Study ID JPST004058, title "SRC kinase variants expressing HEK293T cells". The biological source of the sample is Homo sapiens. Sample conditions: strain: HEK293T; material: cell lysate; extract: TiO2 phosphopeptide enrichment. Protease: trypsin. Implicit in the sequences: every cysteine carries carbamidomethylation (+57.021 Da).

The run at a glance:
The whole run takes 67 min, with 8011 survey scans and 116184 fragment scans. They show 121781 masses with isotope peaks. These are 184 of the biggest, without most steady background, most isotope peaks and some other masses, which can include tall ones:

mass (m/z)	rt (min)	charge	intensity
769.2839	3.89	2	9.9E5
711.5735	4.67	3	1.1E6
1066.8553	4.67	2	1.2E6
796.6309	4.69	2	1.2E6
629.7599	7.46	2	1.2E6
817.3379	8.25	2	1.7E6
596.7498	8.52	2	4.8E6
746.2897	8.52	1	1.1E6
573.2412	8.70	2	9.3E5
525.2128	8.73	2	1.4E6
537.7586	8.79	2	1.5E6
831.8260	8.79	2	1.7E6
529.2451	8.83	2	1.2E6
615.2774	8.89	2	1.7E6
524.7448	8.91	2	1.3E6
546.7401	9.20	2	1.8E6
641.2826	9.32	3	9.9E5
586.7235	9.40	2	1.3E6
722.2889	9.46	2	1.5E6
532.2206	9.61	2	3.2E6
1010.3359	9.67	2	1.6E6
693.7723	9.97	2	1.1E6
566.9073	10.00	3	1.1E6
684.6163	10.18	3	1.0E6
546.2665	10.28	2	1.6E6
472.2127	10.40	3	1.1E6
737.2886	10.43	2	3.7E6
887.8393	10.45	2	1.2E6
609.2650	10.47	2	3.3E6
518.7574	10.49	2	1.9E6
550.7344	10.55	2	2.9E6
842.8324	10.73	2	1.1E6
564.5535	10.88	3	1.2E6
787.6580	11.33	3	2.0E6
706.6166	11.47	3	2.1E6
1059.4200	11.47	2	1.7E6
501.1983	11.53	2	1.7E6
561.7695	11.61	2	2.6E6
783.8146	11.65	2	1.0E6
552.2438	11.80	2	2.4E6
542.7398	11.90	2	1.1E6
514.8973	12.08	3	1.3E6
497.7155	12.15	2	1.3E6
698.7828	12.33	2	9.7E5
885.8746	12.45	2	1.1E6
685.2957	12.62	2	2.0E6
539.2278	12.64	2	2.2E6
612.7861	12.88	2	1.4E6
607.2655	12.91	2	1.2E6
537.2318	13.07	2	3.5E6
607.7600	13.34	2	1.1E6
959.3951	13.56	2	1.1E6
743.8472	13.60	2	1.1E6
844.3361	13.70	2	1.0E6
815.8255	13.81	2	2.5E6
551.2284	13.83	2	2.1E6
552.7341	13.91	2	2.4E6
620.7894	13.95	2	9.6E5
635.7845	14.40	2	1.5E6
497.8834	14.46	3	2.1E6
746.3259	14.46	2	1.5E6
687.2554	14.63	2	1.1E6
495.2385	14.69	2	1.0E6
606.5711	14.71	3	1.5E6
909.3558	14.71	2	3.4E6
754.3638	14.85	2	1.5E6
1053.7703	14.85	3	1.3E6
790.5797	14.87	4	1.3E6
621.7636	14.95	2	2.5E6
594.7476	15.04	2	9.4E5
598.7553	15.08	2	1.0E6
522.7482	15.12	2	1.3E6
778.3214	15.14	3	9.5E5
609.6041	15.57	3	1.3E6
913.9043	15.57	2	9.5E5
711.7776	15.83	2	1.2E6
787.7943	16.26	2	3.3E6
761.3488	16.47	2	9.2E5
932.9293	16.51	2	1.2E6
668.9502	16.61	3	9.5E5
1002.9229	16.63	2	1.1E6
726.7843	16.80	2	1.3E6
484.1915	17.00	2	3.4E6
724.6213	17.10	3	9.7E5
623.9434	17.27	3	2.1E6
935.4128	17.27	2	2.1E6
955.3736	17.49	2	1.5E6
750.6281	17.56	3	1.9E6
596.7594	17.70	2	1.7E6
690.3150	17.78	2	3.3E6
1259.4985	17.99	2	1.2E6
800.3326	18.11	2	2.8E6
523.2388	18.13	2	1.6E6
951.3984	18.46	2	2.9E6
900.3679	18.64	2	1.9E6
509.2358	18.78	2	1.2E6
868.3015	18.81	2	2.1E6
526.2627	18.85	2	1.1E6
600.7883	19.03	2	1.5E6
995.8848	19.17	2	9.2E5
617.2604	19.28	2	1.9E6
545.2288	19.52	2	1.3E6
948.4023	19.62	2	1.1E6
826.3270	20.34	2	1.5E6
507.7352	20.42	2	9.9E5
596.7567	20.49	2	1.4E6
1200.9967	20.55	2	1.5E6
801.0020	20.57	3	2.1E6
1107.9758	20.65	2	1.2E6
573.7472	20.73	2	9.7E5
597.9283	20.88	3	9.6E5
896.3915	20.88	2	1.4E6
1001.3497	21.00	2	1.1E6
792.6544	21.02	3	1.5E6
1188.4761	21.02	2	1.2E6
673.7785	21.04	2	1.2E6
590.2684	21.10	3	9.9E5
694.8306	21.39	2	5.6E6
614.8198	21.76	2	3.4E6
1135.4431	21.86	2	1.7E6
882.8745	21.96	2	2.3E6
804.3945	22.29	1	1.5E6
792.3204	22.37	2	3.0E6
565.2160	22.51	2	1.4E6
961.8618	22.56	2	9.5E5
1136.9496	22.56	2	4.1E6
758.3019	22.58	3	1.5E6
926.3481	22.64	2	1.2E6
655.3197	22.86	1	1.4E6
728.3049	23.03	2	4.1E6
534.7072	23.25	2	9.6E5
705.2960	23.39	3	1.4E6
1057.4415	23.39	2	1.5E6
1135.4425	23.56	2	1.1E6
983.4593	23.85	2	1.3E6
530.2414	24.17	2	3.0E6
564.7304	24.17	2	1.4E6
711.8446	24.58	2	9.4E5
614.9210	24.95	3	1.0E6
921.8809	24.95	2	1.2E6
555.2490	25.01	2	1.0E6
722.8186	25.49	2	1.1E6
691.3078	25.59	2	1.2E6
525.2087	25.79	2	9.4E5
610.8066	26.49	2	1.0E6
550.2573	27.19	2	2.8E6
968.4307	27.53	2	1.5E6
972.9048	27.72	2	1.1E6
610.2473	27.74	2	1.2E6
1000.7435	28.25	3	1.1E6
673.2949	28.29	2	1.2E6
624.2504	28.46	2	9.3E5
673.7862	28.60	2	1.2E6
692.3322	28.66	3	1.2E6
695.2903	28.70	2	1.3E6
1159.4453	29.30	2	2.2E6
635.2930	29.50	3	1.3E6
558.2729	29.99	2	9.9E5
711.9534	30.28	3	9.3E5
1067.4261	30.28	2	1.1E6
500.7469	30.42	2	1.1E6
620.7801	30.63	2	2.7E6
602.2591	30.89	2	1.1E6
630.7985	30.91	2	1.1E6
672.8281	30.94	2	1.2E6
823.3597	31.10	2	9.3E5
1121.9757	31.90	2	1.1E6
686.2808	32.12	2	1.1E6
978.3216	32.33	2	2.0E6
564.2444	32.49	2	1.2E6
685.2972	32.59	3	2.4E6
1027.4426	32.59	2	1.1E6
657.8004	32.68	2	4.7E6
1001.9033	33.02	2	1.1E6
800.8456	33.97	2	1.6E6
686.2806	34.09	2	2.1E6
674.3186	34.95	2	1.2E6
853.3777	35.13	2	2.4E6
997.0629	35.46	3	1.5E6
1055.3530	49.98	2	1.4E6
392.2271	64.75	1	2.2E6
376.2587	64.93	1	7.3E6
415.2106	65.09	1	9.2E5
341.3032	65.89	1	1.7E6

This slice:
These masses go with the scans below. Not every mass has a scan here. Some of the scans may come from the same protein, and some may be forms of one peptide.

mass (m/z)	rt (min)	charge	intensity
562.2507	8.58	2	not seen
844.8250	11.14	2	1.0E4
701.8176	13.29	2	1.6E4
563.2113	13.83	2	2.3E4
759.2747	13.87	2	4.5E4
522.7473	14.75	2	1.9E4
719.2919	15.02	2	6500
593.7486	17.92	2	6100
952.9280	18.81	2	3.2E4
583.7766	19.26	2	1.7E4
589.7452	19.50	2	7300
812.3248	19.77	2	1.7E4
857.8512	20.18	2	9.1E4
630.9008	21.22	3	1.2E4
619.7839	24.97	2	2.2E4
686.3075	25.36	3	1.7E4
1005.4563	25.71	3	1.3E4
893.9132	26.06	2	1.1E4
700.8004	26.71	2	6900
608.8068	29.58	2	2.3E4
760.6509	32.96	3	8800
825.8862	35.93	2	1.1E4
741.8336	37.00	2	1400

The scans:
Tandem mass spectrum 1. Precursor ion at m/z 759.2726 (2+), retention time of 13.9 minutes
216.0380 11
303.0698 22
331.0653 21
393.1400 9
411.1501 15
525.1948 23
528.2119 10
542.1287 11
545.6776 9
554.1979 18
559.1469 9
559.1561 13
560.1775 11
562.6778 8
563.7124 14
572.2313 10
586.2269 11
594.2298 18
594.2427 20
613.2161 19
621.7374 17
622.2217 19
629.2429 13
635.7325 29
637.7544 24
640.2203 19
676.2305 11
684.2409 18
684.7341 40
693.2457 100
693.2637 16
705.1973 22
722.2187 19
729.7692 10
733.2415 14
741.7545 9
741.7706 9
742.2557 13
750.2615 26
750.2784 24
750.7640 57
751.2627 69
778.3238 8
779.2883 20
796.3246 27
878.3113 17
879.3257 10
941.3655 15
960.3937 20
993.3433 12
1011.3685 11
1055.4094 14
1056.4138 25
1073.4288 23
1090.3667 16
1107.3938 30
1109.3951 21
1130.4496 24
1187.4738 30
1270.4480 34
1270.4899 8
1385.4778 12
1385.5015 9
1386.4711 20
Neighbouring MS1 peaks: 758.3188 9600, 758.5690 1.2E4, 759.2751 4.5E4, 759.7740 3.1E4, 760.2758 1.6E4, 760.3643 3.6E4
Peptide call: Y[Phospho]SGGNYRDNYDN
Match confidence: 99%
Source protein: RNA-binding protein 3 (RBM3, P98179)
Fragment assignments: 411.1501: y3 +YDN; 525.1948: y4 +N; 640.2203: y5 +D; 796.3246: y6 +R; 1073.4288: y8 +NY; 1130.4496: y9 +G; 1187.4738: y10 +G; 594.2427: y10²⁺; 637.7544: y11²⁺ +S; 331.0653: b2 +Y[Phospho]S; 559.1561: b5 +GGN; 722.2187: b6 +Y; 878.3113: b7 +R; 993.3433: b8 +D; 1107.3938: b9 +N; 554.1979: b9²⁺; 1270.4480: b10 +Y; 635.7325: b10²⁺; 1385.4778: b11 +D; 693.2457: b11²⁺; 393.1400: y3-H2O; 779.2883: y6-NH3; 941.3655: y7-H2O; 1055.4094: y8-H2O; 1056.4138: y8-NH3; 528.2119: y8-H2O²⁺; 629.2429: y11-NH3²⁺; 542.1287: b5-NH3; 705.1973: b6-NH3; 1090.3667: b9-NH3; 545.6776: b9-NH3²⁺; 684.2409: b11-H2O²⁺; 684.7341: b11-NH3²⁺; 216.0380: a1; 303.0698: a2; 750.2615: prec-H2O²⁺; 750.7640: prec-NH3²⁺; 751.2627: prec-NH3²⁺ isotope; 1386.4711: b11 isotope

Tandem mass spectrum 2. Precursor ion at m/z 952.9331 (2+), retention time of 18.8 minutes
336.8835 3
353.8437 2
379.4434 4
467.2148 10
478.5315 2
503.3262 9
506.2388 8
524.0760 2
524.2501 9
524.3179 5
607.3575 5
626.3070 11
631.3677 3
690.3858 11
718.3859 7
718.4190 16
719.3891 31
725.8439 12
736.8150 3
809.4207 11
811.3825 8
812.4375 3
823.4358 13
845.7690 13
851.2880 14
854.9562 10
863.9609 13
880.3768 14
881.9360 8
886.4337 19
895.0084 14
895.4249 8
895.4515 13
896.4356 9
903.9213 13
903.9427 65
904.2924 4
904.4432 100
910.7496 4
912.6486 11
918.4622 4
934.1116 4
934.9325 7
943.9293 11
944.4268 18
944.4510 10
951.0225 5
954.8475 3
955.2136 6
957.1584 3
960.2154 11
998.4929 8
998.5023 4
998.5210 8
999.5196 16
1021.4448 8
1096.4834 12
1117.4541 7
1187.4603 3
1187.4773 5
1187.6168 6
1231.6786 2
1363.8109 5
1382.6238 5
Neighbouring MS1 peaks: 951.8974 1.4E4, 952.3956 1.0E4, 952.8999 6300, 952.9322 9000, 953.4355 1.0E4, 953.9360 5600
Peptide call: no confident match

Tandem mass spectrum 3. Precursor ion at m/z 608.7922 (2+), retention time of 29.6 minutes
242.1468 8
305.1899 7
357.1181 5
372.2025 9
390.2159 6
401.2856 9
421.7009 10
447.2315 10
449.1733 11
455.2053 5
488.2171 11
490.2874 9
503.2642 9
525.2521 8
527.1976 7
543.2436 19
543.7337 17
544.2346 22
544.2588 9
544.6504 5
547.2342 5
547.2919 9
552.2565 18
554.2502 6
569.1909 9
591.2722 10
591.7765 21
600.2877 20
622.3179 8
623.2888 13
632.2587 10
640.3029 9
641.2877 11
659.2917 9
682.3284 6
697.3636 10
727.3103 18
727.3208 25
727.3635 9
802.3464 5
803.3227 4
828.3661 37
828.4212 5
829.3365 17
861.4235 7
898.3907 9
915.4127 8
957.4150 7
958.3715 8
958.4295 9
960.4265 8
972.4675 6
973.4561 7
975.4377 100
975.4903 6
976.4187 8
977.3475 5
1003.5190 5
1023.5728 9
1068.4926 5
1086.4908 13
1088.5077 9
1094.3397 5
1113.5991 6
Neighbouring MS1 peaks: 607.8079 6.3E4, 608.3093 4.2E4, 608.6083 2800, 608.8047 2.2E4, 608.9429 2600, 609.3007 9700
Peptide call: IQFTSLY[Phospho]HK
Match confidence: 95%
Source protein: Forkhead box protein K1 (FOXK1, P85037)
Fragment assignments: 527.1976: y3 +Y[Phospho]HK; 727.3208: y5 +SL; 828.3661: y6 +T; 975.4377: y7 +F; 488.2171: y7²⁺; 552.2565: y8²⁺ +Q; 242.1468: b2 +IQ; 957.4150: y7-H2O; 543.2436: y8-H2O²⁺; 543.7337: y8-NH3²⁺; 915.4127: b7-H2O; 600.2877: prec-NH3²⁺; 544.2346: y8-NH3²⁺ isotope

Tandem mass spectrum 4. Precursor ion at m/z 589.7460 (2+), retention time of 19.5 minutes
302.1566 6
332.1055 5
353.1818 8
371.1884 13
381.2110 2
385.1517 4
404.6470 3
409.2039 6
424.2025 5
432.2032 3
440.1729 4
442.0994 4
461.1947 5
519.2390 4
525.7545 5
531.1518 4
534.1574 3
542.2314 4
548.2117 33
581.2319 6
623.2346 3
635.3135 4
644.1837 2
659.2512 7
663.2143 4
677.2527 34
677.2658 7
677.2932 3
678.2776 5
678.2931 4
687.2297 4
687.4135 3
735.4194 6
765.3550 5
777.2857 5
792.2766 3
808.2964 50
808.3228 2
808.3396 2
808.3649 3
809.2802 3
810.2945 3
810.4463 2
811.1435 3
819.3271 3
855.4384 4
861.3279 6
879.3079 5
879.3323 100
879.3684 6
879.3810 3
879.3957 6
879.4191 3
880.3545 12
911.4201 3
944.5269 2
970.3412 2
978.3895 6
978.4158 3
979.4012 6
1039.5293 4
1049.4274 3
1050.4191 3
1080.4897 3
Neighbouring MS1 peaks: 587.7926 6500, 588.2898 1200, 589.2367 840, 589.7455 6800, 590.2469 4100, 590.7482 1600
Peptide call: EAVAMESY[Phospho]AK
Match confidence: 99%
Source protein: T-complex protein 1 subunit beta (CCT2, P78371)
Fragment assignments: 548.2117: y4; 677.2527: y5 +E; 808.2964: y6 +M; 404.6470: y6²⁺; 879.3323: y7 +A; 440.1729: y7²⁺; 978.3895: y8 +V; 1049.4274: y9 +A; 371.1884: b4; 659.2512: y5-H2O; 861.3279: y7-H2O; 353.1818: b4-H2O; 581.2319: prec-NH3²⁺; 979.4012: y8 isotope

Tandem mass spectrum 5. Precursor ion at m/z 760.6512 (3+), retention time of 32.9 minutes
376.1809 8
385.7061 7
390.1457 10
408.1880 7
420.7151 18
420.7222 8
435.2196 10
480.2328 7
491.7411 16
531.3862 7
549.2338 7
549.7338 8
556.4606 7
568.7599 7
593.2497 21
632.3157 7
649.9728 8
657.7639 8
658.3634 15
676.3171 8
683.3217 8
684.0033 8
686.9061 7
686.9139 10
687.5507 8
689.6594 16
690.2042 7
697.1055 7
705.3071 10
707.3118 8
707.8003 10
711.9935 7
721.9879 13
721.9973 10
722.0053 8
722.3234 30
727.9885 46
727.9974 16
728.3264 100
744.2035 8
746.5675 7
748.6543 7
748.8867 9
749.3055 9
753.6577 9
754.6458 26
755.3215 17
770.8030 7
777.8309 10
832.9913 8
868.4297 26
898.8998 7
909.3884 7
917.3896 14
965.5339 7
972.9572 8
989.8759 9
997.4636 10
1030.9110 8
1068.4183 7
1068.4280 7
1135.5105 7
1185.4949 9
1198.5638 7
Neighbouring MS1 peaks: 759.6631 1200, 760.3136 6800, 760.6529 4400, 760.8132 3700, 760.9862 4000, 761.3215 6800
Peptide call: HTFSGVAS[Phospho]VESS[Phospho]SGEAFHVGK
Match confidence: 25%
Other possibilities: HTFSGVAS[Phospho]VESSS[Phospho]GEAFHVGK, 20%; HTFS[Phospho]GVASVESS[Phospho]SGEAFHVGK, 15%; HTFS[Phospho]GVASVESSS[Phospho]GEAFHVGK, 10%; something else, 30%
Source protein: Alpha-2-HS-glycoprotein (AHSG, P12763, Bos taurus), a common contaminant, if the peptide is right
Fragment assignments, taking the likeliest candidate: 658.3634: y6; 549.7338: y10²⁺; 1185.4949: y11 +S; 593.2497: y11²⁺; 657.7639: y12²⁺ +E; 707.3118: y13²⁺ +V; 898.8998: y18-H3PO4²⁺; 868.4297: b9-H3PO4; 997.4636: b10-H3PO4; 727.9885: prec-H3PO4³⁺; 754.6458: prec-H2O³⁺; 728.3264: prec-H3PO4³⁺ isotope

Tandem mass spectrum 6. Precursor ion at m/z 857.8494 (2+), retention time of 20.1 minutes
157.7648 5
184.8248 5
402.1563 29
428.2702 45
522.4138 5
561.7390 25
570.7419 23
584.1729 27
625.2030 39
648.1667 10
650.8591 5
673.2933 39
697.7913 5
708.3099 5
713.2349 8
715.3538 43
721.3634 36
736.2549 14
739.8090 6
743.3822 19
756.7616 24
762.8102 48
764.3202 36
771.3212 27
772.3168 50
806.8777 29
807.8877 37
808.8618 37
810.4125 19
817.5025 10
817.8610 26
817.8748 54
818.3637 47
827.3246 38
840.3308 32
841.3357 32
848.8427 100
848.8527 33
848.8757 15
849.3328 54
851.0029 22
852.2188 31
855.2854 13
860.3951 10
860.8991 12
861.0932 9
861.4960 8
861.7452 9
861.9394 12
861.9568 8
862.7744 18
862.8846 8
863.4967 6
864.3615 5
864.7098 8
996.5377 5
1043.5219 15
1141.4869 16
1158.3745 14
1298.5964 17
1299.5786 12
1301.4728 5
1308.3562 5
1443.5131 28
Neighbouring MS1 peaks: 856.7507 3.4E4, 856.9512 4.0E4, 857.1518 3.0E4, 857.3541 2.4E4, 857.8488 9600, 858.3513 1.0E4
Peptide call: [Acetyl]-MENGTGPY[Phospho]GEERPR
Match confidence: 90%
Source protein: tRNA (guanine(26)-N(2))-dimethyltransferase (TRMT1, Q9NXH9)
Fragment assignments: 428.2702: y3 +RPR; 743.3822: y6 +GEE; 570.7419: y9²⁺ +GPY[Phospho]; 771.3212: y13²⁺; 1158.3745: b10; 1443.5131: b12 +ER; 561.7390: y9-H2O²⁺; 697.7913: y12-H2O²⁺; 762.8102: y13-NH3²⁺; 808.8618: prec-H3PO4²⁺; 848.8427: prec-H2O²⁺; 849.3328: prec-NH3²⁺; 402.1563: int. ENGT

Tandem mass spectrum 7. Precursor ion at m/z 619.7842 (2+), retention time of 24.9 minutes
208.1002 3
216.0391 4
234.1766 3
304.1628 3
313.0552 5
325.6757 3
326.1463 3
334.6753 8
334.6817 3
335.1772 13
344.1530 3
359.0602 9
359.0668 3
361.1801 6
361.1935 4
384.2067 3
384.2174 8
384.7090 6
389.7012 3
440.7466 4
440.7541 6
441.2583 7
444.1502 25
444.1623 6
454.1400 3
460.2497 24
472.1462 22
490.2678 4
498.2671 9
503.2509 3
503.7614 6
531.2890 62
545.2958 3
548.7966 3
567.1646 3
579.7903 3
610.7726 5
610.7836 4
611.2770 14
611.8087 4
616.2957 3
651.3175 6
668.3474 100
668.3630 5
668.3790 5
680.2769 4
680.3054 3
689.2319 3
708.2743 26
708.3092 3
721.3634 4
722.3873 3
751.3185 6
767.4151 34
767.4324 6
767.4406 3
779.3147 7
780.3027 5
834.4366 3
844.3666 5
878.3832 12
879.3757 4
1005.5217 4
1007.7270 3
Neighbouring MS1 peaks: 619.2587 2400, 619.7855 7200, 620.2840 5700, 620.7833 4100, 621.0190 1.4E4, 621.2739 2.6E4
Peptide call: Y[Phospho]DIVHAVGER
Match confidence: 99%
Source protein: Uncharacterized protein KIAA1671 (KIAA1671, Q9BY89)
Fragment assignments: 304.1628: y2 +ER; 361.1801: y3 +G; 460.2497: y4 +V; 531.2890: y5 +A; 668.3474: y6 +H; 334.6753: y6²⁺; 767.4151: y7 +V; 384.2067: y7²⁺; 440.7541: y8²⁺ +I; 498.2671: y9²⁺ +D; 359.0668: b2 +Y[Phospho]D; 472.1462: b3 +I; 708.2743: b5 +VH; 779.3147: b6 +A; 878.3832: b7 +V; 344.1530: y3-NH3; 651.3175: y6-NH3; 325.6757: y6-H2O²⁺; 454.1400: b3-H2O; 216.0391: a1; 444.1502: a3; 680.2769: a5; 751.3185: a6; 610.7726: prec-H2O²⁺; 611.2770: prec-NH3²⁺; 441.2583: y8²⁺ isotope

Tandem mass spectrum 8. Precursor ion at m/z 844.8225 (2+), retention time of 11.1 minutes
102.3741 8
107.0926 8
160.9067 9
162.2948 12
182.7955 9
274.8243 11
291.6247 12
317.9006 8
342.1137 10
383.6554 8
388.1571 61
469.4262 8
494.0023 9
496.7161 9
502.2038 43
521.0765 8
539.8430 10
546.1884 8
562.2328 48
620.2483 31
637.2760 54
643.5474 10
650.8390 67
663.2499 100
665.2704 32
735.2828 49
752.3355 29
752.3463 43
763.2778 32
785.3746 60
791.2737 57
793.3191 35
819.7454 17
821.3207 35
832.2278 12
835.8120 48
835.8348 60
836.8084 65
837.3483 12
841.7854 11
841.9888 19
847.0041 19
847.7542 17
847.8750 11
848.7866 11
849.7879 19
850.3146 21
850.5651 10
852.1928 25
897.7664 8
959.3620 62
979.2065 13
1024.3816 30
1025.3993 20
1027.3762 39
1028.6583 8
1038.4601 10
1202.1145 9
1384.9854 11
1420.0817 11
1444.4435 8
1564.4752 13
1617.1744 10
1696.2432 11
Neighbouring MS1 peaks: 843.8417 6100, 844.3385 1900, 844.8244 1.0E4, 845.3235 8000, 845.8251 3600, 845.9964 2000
Peptide call: YGGSHYSSSGY[Phospho]SNSR
Match confidence: 80%
Other possibilities: something else, 20%
Source protein: Serine/arginine-rich splicing factor 8 (SRSF8, Q9BRL6), if the peptide is right
Fragment assignments: 763.2778: y6; 850.3146: y7 +S; 1024.3816: y9 +SS; 502.2038: b5; 665.2704: b6 +Y; 821.3207: b8-H2O; 637.2760: a6; 835.8120: prec-H2O²⁺

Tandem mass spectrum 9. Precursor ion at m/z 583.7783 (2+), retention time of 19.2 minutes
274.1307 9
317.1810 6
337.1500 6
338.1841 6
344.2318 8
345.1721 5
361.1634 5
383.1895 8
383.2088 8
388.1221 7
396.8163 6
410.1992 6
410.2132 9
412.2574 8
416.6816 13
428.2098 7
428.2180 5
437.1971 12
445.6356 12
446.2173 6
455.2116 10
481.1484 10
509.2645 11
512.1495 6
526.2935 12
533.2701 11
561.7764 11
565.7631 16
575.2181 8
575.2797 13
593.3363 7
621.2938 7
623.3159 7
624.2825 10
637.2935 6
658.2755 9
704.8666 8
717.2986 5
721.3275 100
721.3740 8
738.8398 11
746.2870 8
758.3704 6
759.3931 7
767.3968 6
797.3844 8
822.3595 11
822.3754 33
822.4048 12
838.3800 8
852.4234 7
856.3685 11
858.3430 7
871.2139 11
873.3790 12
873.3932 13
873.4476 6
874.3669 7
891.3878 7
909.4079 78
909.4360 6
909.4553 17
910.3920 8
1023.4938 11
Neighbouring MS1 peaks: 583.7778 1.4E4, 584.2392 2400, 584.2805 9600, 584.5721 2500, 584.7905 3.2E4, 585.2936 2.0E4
Peptide call: GSISTPNS[Phospho]PVK
Match confidence: 99%
Source protein: Tetratricopeptide repeat protein 28 (TTC28, Q96AY4)
Fragment assignments: 624.2825: y5; 721.3275: y6 +P; 361.1634: y6²⁺; 822.3754: y7 +T; 909.4079: y8 +S; 455.2116: y8²⁺; 345.1721: b4; 446.2173: b5 +T; 412.2574: y4-H3PO4; 526.2935: y5-H3PO4; 891.3878: y8-H2O; 428.2180: b5-H2O; 317.1810: a4; 575.2181: int. PNS[Phospho]PV

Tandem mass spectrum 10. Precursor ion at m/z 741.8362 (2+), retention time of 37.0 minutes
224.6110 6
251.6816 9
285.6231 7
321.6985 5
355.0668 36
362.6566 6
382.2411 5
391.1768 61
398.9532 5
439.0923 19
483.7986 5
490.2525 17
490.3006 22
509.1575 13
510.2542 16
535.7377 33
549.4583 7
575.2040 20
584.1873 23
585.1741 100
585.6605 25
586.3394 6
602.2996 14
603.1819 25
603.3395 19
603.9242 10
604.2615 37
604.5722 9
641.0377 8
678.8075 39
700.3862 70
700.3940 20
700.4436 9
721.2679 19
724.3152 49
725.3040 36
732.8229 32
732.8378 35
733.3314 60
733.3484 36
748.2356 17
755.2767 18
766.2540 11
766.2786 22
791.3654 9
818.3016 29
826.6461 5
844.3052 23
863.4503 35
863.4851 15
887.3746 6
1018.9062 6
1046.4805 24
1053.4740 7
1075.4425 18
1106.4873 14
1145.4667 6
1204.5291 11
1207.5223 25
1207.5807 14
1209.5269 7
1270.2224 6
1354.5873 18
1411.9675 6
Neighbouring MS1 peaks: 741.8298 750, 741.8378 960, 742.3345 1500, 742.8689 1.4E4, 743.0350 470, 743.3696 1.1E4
Peptide call: QFTY[Phospho]YPLVEDK
Match confidence: 98%
Source protein: Isoform 4 of Nuclear factor NF-kappa-B p100 subunit (NFKB2, Q00653-4) (or a close relative)
Fragment assignments: 391.1768: y3 +EDK; 490.2525: y4 +V; 603.3395: y5 +L; 700.3862: y6 +P; 863.4503: y7 +Y; 1106.4873: y8 +Y[Phospho]; 1207.5223: y9 +T; 604.2615: y9²⁺; 1354.5873: y10 +F; 603.1819: b4-NH3; 766.2540: b5-NH3; 1075.4425: b8-NH3; 732.8229: prec-H2O²⁺; 733.3314: prec-NH3²⁺

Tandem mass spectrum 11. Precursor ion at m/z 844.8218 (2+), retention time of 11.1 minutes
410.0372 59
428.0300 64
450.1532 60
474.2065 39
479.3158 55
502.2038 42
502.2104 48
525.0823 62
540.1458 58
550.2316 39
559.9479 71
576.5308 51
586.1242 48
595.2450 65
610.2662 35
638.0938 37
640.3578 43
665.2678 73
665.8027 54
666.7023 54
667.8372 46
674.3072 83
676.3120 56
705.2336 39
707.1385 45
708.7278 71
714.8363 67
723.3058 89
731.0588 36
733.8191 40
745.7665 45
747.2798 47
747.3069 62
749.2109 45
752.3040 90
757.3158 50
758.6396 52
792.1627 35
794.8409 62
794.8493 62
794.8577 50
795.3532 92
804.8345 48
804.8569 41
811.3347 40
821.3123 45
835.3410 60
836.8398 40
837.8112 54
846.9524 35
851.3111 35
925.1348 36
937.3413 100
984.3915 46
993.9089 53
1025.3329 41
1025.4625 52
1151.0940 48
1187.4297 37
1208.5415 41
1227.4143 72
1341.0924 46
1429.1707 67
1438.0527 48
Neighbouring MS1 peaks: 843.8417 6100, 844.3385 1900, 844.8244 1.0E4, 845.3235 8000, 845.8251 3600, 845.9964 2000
Peptide call: YGGSHYSSSGY[Phospho]SNSR
Match confidence: 60%
Other possibilities: something else, 40%
Source protein: Serine/arginine-rich splicing factor 8 (SRSF8, Q9BRL6), if the peptide is right
Fragment assignments: 937.3413: y8; 1187.4297: y10 +YS; 502.2038: b5; 665.2678: b6 +Y; 752.3040: b7 +S; 474.2065: a5

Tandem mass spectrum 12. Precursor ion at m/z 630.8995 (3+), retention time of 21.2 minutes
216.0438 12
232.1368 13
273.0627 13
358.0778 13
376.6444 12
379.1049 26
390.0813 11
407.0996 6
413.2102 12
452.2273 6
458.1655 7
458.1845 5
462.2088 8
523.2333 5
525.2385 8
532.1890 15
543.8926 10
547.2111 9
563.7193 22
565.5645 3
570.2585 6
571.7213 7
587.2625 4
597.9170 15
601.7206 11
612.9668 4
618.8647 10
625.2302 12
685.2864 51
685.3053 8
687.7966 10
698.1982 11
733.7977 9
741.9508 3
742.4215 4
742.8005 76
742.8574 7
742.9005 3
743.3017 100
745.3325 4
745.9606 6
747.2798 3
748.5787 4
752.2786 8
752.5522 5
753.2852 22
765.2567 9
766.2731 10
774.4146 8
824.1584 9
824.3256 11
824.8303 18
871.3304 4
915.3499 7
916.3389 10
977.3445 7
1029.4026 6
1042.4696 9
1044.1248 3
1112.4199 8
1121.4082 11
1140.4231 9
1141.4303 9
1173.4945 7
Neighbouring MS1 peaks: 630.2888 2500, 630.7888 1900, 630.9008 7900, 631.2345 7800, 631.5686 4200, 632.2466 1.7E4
Peptide call: Y[Phospho]YDSRPGGYGY[Phospho]GYGR
Match confidence: 50%
Other possibilities: Y[Phospho]YDSRPGGYGYGY[Phospho]GR, 15%; YY[Phospho]DSRPGGYGYGY[Phospho]GR, 15%; YY[Phospho]DSRPGGYGY[Phospho]GYGR, 15%
Source protein: RNA-binding protein 3 (RBM3, P98179)
Fragment assignments, taking the likeliest candidate: 232.1368: y2 +GR; 452.2273: y4 +GY; 752.2786: y6 +GY[Phospho]; 376.6444: y6²⁺; 915.3499: y7 +Y; 458.1655: y7²⁺; 1029.4026: y9 +GG; 563.7193: y10²⁺ +P; 685.2864: y12²⁺ +SR; 742.8005: y13²⁺ +D; 824.3256: y14²⁺ +Y; 407.0996: b2 +Y[Phospho]Y; 765.2567: b5 +DSR; 733.7977: y13-H2O²⁺; 1121.4082: b9-H2O; 216.0438: a1; 379.1049: a2; 625.2302: prec-NH3³⁺; 358.0778: int. GY[Phospho]G; 743.3017: y13²⁺ isotope; 824.8303: y14²⁺ isotope

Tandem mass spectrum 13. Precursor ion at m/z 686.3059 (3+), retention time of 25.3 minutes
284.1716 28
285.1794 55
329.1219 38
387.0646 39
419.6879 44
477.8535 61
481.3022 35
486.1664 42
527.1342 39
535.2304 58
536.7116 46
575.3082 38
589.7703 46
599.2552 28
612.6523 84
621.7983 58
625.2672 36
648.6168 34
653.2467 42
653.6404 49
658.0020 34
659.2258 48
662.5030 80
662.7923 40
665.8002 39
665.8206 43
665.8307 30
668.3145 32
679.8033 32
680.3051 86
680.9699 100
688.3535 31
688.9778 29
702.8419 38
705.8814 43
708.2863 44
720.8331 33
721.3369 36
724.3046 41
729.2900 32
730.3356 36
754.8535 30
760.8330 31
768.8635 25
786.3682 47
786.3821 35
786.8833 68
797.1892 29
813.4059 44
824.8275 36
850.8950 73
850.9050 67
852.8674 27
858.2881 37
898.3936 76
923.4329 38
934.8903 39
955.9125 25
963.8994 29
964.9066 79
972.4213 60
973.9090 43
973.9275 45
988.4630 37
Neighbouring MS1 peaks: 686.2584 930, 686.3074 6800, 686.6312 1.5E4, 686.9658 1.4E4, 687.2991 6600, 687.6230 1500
Peptide call: LY[Phospho]ELESHRDQMIAEDK
Match confidence: 99%
Source protein: Intraflagellar transport protein 74 homolog (IFT74, Q96LB3)
Fragment assignments: 575.3082: y5; 621.7983: y10²⁺; 786.3821: y13²⁺ +LES; 850.8950: y14²⁺ +E; 972.4213: y15²⁺ +Y[Phospho]; 648.6168: y15³⁺; 486.1664: b3 +LY[Phospho]E; 599.2552: b4 +L; 898.3936: b14²⁺; 955.9125: b15²⁺ +D; 720.8331: y12-H2O²⁺; 721.3369: y12-NH3²⁺; 963.8994: y15-NH3²⁺; 680.3051: prec-H2O³⁺

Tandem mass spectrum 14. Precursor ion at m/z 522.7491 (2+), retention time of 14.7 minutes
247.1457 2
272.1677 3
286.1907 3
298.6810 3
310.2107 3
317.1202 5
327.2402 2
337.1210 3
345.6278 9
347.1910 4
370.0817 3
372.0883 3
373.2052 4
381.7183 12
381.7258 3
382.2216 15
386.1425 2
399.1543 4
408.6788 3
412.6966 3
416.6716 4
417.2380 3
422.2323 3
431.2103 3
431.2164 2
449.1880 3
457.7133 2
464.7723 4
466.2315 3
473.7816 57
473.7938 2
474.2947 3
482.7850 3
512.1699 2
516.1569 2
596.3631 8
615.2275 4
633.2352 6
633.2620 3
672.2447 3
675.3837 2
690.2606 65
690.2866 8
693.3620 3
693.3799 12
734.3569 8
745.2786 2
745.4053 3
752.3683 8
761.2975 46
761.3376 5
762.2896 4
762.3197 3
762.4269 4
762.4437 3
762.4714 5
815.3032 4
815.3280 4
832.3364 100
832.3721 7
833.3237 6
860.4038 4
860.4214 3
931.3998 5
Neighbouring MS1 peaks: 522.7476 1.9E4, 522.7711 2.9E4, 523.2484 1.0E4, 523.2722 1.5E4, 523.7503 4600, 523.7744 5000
Peptide call: LVAAGSY[Phospho]QR
Match confidence: 99%
Source protein: Polyamine-modulated factor 1 (PMF1, Q6P1K2)
Fragment assignments: 633.2352: y4; 317.1202: y4²⁺; 690.2606: y5 +G; 345.6278: y5²⁺; 761.2975: y6 +A; 832.3364: y7 +A; 416.6716: y7²⁺; 931.3998: y8 +V; 615.2275: y4-H2O; 672.2447: y5-H2O; 337.1210: y5-NH3²⁺; 815.3032: y7-NH3

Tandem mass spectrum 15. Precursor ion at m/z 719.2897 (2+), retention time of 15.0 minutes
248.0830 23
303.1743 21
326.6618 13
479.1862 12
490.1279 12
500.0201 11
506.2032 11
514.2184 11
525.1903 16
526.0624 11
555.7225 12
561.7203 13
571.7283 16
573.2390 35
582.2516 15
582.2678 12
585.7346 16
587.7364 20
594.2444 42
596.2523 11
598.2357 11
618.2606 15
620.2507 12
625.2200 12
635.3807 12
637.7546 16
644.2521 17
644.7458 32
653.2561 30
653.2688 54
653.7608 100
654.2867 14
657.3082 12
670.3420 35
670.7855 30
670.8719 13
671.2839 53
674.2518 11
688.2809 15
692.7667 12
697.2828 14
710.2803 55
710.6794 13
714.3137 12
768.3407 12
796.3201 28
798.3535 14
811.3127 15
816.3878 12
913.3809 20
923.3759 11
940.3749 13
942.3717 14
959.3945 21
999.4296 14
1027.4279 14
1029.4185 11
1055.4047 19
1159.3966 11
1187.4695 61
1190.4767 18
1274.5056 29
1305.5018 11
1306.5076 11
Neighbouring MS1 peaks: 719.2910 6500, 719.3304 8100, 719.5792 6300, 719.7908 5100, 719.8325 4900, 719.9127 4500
Against scan 1, this peptide measures about 79.97 Da lighter. The peaks in common include that scan's y4, y6, y10, y10²⁺ and y11²⁺. Shifted by that mass, divided by the ion's charge: scan 1's b5 to 479.1862, b7 to 798.3535, b8 to 913.3809, b9 to 1027.4279, b9²⁺ to 514.2184.
Peptide call: YSGGNYRDNYDN
Match confidence: 99%
Source protein: RNA-binding protein 3 (RBM3, P98179)
Fragment assignments: 248.0830: y2 +DN; 525.1903: y4 +NY; 796.3201: y6 +RD; 959.3945: y7 +Y; 1187.4695: y10 +GGN; 594.2444: y10²⁺; 1274.5056: y11 +S; 637.7546: y11²⁺; 479.1862: b5; 798.3535: b7 +YR; 913.3809: b8 +D; 1027.4279: b9 +N; 514.2184: b9²⁺; 1190.4767: b10 +Y; 1305.5018: b11 +D; 653.2561: b11²⁺; 942.3717: y7-NH3; 1055.4047: y8-H2O; 585.7346: y10-NH3²⁺; 625.2200: b6-NH3; 644.2521: b11-H2O²⁺; 644.7458: b11-NH3²⁺; 999.4296: a9; 710.2803: prec-H2O²⁺; 1306.5076: b11 isotope

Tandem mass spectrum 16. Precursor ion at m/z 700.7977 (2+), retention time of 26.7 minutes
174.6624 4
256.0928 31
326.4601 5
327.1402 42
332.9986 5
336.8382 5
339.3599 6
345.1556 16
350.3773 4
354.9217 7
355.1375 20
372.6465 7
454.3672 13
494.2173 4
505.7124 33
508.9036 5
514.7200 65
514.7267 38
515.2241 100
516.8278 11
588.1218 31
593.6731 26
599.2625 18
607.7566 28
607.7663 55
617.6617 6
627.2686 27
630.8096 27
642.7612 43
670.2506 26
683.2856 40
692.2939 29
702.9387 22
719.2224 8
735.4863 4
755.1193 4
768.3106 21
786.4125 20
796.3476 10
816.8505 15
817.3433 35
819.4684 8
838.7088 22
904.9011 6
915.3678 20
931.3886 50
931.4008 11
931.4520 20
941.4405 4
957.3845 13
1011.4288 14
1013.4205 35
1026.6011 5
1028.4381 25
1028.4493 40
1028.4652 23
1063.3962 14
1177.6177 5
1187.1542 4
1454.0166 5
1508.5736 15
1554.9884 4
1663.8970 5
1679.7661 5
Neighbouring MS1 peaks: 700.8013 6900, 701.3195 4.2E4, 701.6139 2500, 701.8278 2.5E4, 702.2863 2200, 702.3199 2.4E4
Peptide call: EGWPNSPY[Phospho]GVSK
Match confidence: 90%
Source protein: Carbonyl reductase [NADPH] 3 (CBR3, O75828)
Fragment assignments: 817.3433: y7; 931.3886: y8 +N; 1028.4493: y9 +P; 514.7267: y9²⁺; 607.7663: y10²⁺ +W; 1011.4288: y9-NH3; 505.7124: y9-H2O²⁺; 599.2625: y10-NH3²⁺; 627.2686: y11-H2O²⁺; 355.1375: b3-H2O; 345.1556: a3; 692.2939: prec-NH3²⁺

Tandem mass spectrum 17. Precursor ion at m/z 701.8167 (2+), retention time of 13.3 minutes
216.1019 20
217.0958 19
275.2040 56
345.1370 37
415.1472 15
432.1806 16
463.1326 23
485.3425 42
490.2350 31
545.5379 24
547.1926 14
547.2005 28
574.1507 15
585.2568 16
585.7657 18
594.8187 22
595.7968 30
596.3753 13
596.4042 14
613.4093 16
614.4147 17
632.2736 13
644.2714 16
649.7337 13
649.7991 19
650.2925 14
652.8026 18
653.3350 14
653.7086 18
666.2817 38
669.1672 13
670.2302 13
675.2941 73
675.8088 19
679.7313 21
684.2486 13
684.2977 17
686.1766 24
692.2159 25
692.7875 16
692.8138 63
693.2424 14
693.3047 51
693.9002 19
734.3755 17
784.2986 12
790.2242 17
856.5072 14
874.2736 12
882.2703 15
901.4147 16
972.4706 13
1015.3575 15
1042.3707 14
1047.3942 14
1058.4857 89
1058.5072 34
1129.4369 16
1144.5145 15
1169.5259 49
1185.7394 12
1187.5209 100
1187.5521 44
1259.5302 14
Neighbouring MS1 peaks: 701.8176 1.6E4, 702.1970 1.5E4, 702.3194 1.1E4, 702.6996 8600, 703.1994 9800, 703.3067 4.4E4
Peptide call: SQESDY[Phospho]QPIKK
Match confidence: 99%
Source protein: Intraflagellar transport protein 74 homolog (IFT74, Q96LB3)
Fragment assignments: 275.2040: y2 +KK; 485.3425: y4 +PI; 613.4093: y5 +Q; 1058.4857: y8 +SDY[Phospho]; 1187.5209: y9 +E; 216.1019: b2 +SQ; 345.1370: b3 +E; 432.1806: b4 +S; 547.2005: b5 +D; 790.2242: b6 +Y[Phospho]; 1015.3575: b8 +QP; 596.3753: y5-NH3; 1169.5259: y9-H2O; 585.2568: y9-H2O²⁺; 585.7657: y9-NH3²⁺; 649.7991: y10-NH3²⁺; 415.1472: b4-NH3; 692.8138: prec-H2O²⁺; 693.3047: prec-NH3²⁺; 574.1507: int. SDY[Phospho]Q

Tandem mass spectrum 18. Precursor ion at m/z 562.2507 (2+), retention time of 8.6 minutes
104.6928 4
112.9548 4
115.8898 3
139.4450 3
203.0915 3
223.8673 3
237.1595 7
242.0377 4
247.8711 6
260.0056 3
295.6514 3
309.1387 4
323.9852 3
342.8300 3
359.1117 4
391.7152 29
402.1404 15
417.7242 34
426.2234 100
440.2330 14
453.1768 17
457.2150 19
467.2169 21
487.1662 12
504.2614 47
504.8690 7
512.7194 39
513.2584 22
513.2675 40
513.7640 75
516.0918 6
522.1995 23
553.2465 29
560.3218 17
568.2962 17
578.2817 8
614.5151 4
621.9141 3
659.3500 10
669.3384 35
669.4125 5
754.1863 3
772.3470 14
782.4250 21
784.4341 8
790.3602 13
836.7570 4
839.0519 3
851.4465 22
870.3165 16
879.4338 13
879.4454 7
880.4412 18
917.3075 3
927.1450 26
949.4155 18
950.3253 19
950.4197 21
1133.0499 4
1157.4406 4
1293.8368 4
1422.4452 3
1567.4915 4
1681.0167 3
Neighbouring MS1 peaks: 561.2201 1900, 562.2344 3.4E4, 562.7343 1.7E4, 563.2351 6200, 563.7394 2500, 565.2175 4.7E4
Peptide call: SSS[Phospho]LTQHQR
Match confidence: 98%
Source protein: Zinc finger protein 805 (ZNF805, Q5CZA5) (or a close relative)
Fragment assignments: 440.2330: y3 +HQR; 568.2962: y4 +Q; 669.3384: y5 +T; 782.4250: y6 +L; 391.7152: y6²⁺; 949.4155: y7 +S[Phospho]; 851.4465: y7-H3PO4; 426.2234: y7-H3PO4²⁺; 513.2584: prec-H3PO4²⁺; 553.2465: prec-H2O²⁺; 950.4197: y7 isotope

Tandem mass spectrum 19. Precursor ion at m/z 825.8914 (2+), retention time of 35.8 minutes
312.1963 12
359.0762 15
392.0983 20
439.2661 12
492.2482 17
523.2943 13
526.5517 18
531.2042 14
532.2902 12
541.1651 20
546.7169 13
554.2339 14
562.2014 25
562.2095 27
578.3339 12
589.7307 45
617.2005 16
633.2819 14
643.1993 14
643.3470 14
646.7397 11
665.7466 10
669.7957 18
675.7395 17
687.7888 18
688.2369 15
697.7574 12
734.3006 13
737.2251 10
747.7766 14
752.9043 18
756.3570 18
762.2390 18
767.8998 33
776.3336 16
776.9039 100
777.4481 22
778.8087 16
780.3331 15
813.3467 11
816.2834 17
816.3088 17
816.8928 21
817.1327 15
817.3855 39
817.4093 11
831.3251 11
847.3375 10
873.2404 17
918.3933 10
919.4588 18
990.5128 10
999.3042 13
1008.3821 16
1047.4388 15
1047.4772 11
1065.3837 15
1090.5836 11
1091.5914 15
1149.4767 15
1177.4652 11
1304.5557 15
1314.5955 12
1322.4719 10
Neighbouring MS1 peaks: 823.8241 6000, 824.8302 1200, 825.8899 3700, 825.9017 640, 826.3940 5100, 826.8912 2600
Peptide call: HS[Phospho]SGIVADLSEQSLK
Match confidence: 55%
Other possibilities: HSS[Phospho]GIVADLSEQSLK, 45%
Source protein: Protein phosphatase 1 regulatory subunit 7 (PPP1R7, Q15435)
Fragment assignments, taking the likeliest candidate: 990.5128: y9; 392.0983: b3 +HS[Phospho]S; 562.2014: b5 +GI; 847.3375: b8 +VAD; 1304.5557: b12; 687.7888: b13-NH3²⁺; 776.9039: prec-H3PO4²⁺; 816.8928: prec-H2O²⁺; 817.3855: prec-NH3²⁺

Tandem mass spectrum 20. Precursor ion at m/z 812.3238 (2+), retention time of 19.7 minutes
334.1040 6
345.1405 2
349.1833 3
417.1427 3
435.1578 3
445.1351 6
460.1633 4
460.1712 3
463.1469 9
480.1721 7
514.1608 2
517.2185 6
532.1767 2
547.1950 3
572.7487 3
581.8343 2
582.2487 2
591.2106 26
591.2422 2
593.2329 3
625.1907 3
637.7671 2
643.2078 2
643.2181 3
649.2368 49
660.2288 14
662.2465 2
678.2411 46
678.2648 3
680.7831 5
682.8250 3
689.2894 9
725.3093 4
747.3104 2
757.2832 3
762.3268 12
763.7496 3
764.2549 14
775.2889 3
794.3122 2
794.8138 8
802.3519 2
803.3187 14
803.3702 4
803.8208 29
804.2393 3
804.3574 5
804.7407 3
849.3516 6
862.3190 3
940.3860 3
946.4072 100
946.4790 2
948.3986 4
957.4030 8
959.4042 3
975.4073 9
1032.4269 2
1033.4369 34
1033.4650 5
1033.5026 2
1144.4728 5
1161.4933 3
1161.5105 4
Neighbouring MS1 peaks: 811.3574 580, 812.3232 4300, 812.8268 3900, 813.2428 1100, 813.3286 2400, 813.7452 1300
Peptide call: MDSEQSPSIGY[Phospho]SSR
Match confidence: 99%
Source protein: Endoribonuclease Dicer (DICER1, Q9UPY3)
Fragment assignments: 349.1833: y3 +SSR; 649.2368: y5 +GY[Phospho]; 762.3268: y6 +I; 849.3516: y7 +S; 946.4072: y8 +P; 1033.4369: y9 +S; 517.2185: y9²⁺; 1161.4933: y10 +Q; 689.2894: y12²⁺ +SE; 334.1040: b3 +MDS; 463.1469: b4 +E; 591.2106: b5 +Q; 678.2411: b6 +S; 775.2889: b7 +P; 862.3190: b8 +S; 975.4073: b9 +I; 1032.4269: b10 +G; 1144.4728: y10-NH3; 680.7831: y12-NH3²⁺; 445.1351: b4-H2O; 660.2288: b6-H2O; 757.2832: b7-H2O; 957.4030: b9-H2O; 435.1578: a4; 803.3187: prec-H2O²⁺; 803.8208: prec-NH3²⁺; 345.1405: int. SEQ; 460.1712: int. DSEQ

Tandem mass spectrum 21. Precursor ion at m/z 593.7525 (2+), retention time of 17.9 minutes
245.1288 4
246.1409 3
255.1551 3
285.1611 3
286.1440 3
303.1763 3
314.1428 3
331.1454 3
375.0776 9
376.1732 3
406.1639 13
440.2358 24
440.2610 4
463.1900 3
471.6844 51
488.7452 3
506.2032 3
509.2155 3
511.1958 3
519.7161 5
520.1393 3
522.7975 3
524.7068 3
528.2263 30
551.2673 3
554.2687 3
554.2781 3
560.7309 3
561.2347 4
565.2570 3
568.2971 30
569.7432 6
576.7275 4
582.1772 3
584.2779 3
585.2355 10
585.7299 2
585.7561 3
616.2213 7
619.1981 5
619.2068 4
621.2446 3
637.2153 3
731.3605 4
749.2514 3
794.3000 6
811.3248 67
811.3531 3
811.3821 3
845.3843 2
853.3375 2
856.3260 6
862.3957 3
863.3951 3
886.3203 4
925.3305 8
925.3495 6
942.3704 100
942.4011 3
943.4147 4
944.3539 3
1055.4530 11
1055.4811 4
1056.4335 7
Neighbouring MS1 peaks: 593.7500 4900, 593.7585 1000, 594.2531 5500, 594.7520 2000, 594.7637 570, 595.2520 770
Peptide call: MLMY[Phospho]QHQR
Match confidence: 99%
Source protein: tRNA (guanine(26)-N(2))-dimethyltransferase (TRMT1, Q9NXH9)
Fragment assignments: 303.1763: y2 +QR; 440.2358: y3 +H; 568.2971: y4 +Q; 811.3248: y5 +Y[Phospho]; 406.1639: y5²⁺; 942.3704: y6 +M; 471.6844: y6²⁺; 1055.4530: y7 +L; 528.2263: y7²⁺; 245.1288: b2 +ML; 376.1732: b3 +M; 619.1981: b4 +Y[Phospho]; 551.2673: y4-NH3; 794.3000: y5-NH3; 925.3305: y6-NH3; 519.7161: y7-NH3²⁺; 585.2355: prec-NH3²⁺; 375.0776: int. MY[Phospho]; 616.2213: int. LMY[Phospho]Q; 637.2153: int. Y[Phospho]QHQ

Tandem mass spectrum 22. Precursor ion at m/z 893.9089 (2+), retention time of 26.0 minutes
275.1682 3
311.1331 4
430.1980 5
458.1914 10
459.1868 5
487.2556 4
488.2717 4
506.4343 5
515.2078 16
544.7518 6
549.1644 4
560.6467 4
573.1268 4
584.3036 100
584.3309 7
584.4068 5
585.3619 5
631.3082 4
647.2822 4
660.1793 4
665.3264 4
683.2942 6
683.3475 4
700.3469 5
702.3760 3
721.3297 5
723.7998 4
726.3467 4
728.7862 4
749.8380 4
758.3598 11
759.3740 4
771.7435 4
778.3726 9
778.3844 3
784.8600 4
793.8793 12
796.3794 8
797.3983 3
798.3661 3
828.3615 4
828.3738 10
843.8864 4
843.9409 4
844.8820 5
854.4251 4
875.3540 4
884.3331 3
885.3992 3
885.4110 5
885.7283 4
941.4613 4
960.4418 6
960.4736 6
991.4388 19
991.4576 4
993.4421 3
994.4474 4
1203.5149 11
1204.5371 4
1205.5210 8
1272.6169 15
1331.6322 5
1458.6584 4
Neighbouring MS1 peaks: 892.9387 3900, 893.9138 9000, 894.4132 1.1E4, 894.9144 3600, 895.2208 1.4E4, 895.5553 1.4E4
Peptide call: EAAGEGPALYEDPPDQK
Match confidence: 99%
Source protein: DNA repair nuclease/redox regulator APEX1 (APEX1, P27695)
Fragment assignments: 275.1682: y2 +QK; 487.2556: y4 +PD; 584.3036: y5 +P; 828.3738: y7 +ED; 991.4388: y8 +Y; 1272.6169: y11 +PAL; 665.3264: y12²⁺ +G; 1458.6584: y13 +E; 758.3598: y14²⁺ +G; 793.8793: y15²⁺ +A; 458.1914: b5; 515.2078: b6 +G; 683.2942: b8 +PA; 796.3794: b9 +L; 1203.5149: b12 +YED; 721.3297: y13-NH3²⁺; 749.8380: y14-NH3²⁺; 784.8600: y15-H2O²⁺; 311.1331: b4-H2O; 778.3726: b9-H2O; 885.3992: prec-NH3²⁺

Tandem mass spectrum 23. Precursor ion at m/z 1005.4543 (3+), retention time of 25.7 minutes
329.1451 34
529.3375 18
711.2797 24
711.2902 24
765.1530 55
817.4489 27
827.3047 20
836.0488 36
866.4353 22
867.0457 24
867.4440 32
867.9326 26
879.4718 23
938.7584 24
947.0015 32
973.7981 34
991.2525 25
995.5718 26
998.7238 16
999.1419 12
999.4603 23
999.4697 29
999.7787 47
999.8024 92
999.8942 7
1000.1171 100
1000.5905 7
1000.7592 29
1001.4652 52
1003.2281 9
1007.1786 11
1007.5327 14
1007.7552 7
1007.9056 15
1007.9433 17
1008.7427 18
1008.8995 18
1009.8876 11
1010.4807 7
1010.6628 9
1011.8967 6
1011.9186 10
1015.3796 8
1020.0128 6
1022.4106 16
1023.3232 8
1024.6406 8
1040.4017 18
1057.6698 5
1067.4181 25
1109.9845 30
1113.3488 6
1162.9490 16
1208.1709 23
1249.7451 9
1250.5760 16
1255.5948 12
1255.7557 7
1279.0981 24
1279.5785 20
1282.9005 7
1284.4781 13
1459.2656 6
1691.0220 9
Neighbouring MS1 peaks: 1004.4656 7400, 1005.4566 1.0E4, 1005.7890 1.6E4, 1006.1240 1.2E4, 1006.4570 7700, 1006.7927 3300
Peptide call: EAAGEGPALY[Phospho]EDPPDQKTS[Phospho]PSGKPATLK
Match confidence: 30%
Other possibilities: EAAGEGPALY[Phospho]EDPPDQKTSPS[Phospho]GKPATLK, 15%; EAAGEGPALY[Phospho]EDPPDQKT[Phospho]SPSGKPATLK, 10%; something else, 45%
Source protein: DNA repair nuclease/redox regulator APEX1 (APEX1, P27695), if the peptide is right
Fragment assignments, taking the likeliest candidate: 529.3375: y5; 866.4353: y16²⁺; 1109.9845: y19²⁺ +Y[Phospho]ED; 1250.5760: y22²⁺ +PAL; 1279.0981: y23²⁺ +G; 938.7584: y26³⁺ +AGE; 329.1451: b4; 817.4489: y16-H3PO4²⁺; 999.4603: prec-H2O³⁺; 999.7787: prec-NH3³⁺; 1000.1171: prec-NH3³⁺ isotope

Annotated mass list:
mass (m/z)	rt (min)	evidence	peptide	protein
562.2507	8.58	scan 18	SSS[Phospho]LTQHQR	ZNF805 (or a close relative)
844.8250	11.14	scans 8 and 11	YGGSHYSSSGY[Phospho]SNSR (uncertain)	SRSF8, if the peptide is right
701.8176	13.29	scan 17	SQESDY[Phospho]QPIKK	IFT74
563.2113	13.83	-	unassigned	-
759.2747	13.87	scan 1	Y[Phospho]SGGNYRDNYDN	RBM3
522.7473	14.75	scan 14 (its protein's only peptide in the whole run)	LVAAGSY[Phospho]QR	PMF1 (rests on one peptide)
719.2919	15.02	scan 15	YSGGNYRDNYDN	RBM3
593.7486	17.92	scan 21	MLMY[Phospho]QHQR	TRMT1
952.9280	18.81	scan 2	unassigned	-
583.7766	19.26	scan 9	GSISTPNS[Phospho]PVK	TTC28
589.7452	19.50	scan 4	EAVAMESY[Phospho]AK	CCT2
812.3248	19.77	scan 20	MDSEQSPSIGY[Phospho]SSR	DICER1
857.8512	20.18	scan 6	[Acetyl]-MENGTGPY[Phospho]GEERPR	TRMT1
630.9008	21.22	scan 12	Y[Phospho]YDSRPGGYGY[Phospho]GYGR (site uncertain)	RBM3
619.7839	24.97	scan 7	Y[Phospho]DIVHAVGER	KIAA1671
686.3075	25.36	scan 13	LY[Phospho]ELESHRDQMIAEDK	IFT74
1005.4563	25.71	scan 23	EAAGEGPALY[Phospho]EDPPDQKTS[Phospho]PSGKPATLK (only a guess)	APEX1, if the peptide is right
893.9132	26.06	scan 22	EAAGEGPALYEDPPDQK	APEX1
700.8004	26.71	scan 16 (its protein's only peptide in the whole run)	EGWPNSPY[Phospho]GVSK	CBR3 (rests on one peptide)
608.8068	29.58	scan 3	IQFTSLY[Phospho]HK	FOXK1
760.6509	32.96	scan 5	HTFSGVAS[Phospho]VESS[Phospho]SGEAFHVGK (only a guess)	AHSG of Bos taurus, a contaminant, if the peptide is right
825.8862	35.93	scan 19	HS[Phospho]SGIVADLSEQSLK (site uncertain)	PPP1R7
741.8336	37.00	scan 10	QFTY[Phospho]YPLVEDK	NFKB2 (or a close relative)

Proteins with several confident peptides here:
- Scans 1, 12 and 15: 2 peptides of RNA-binding protein 3 (RBM3, P98179). These scans cover residues 117-131 and 146-157 of its 157 residues.
- Scans 6 and 21: 2 peptides of tRNA (guanine(26)-N(2))-dimethyltransferase (TRMT1, Q9NXH9). These scans cover residues 37-50 and 215-222 of its 659 residues.
- Scans 13 and 17: 2 peptides of Intraflagellar transport protein 74 homolog (IFT74, Q96LB3). These scans cover residues 281-296 and 567-577 of its 600 residues.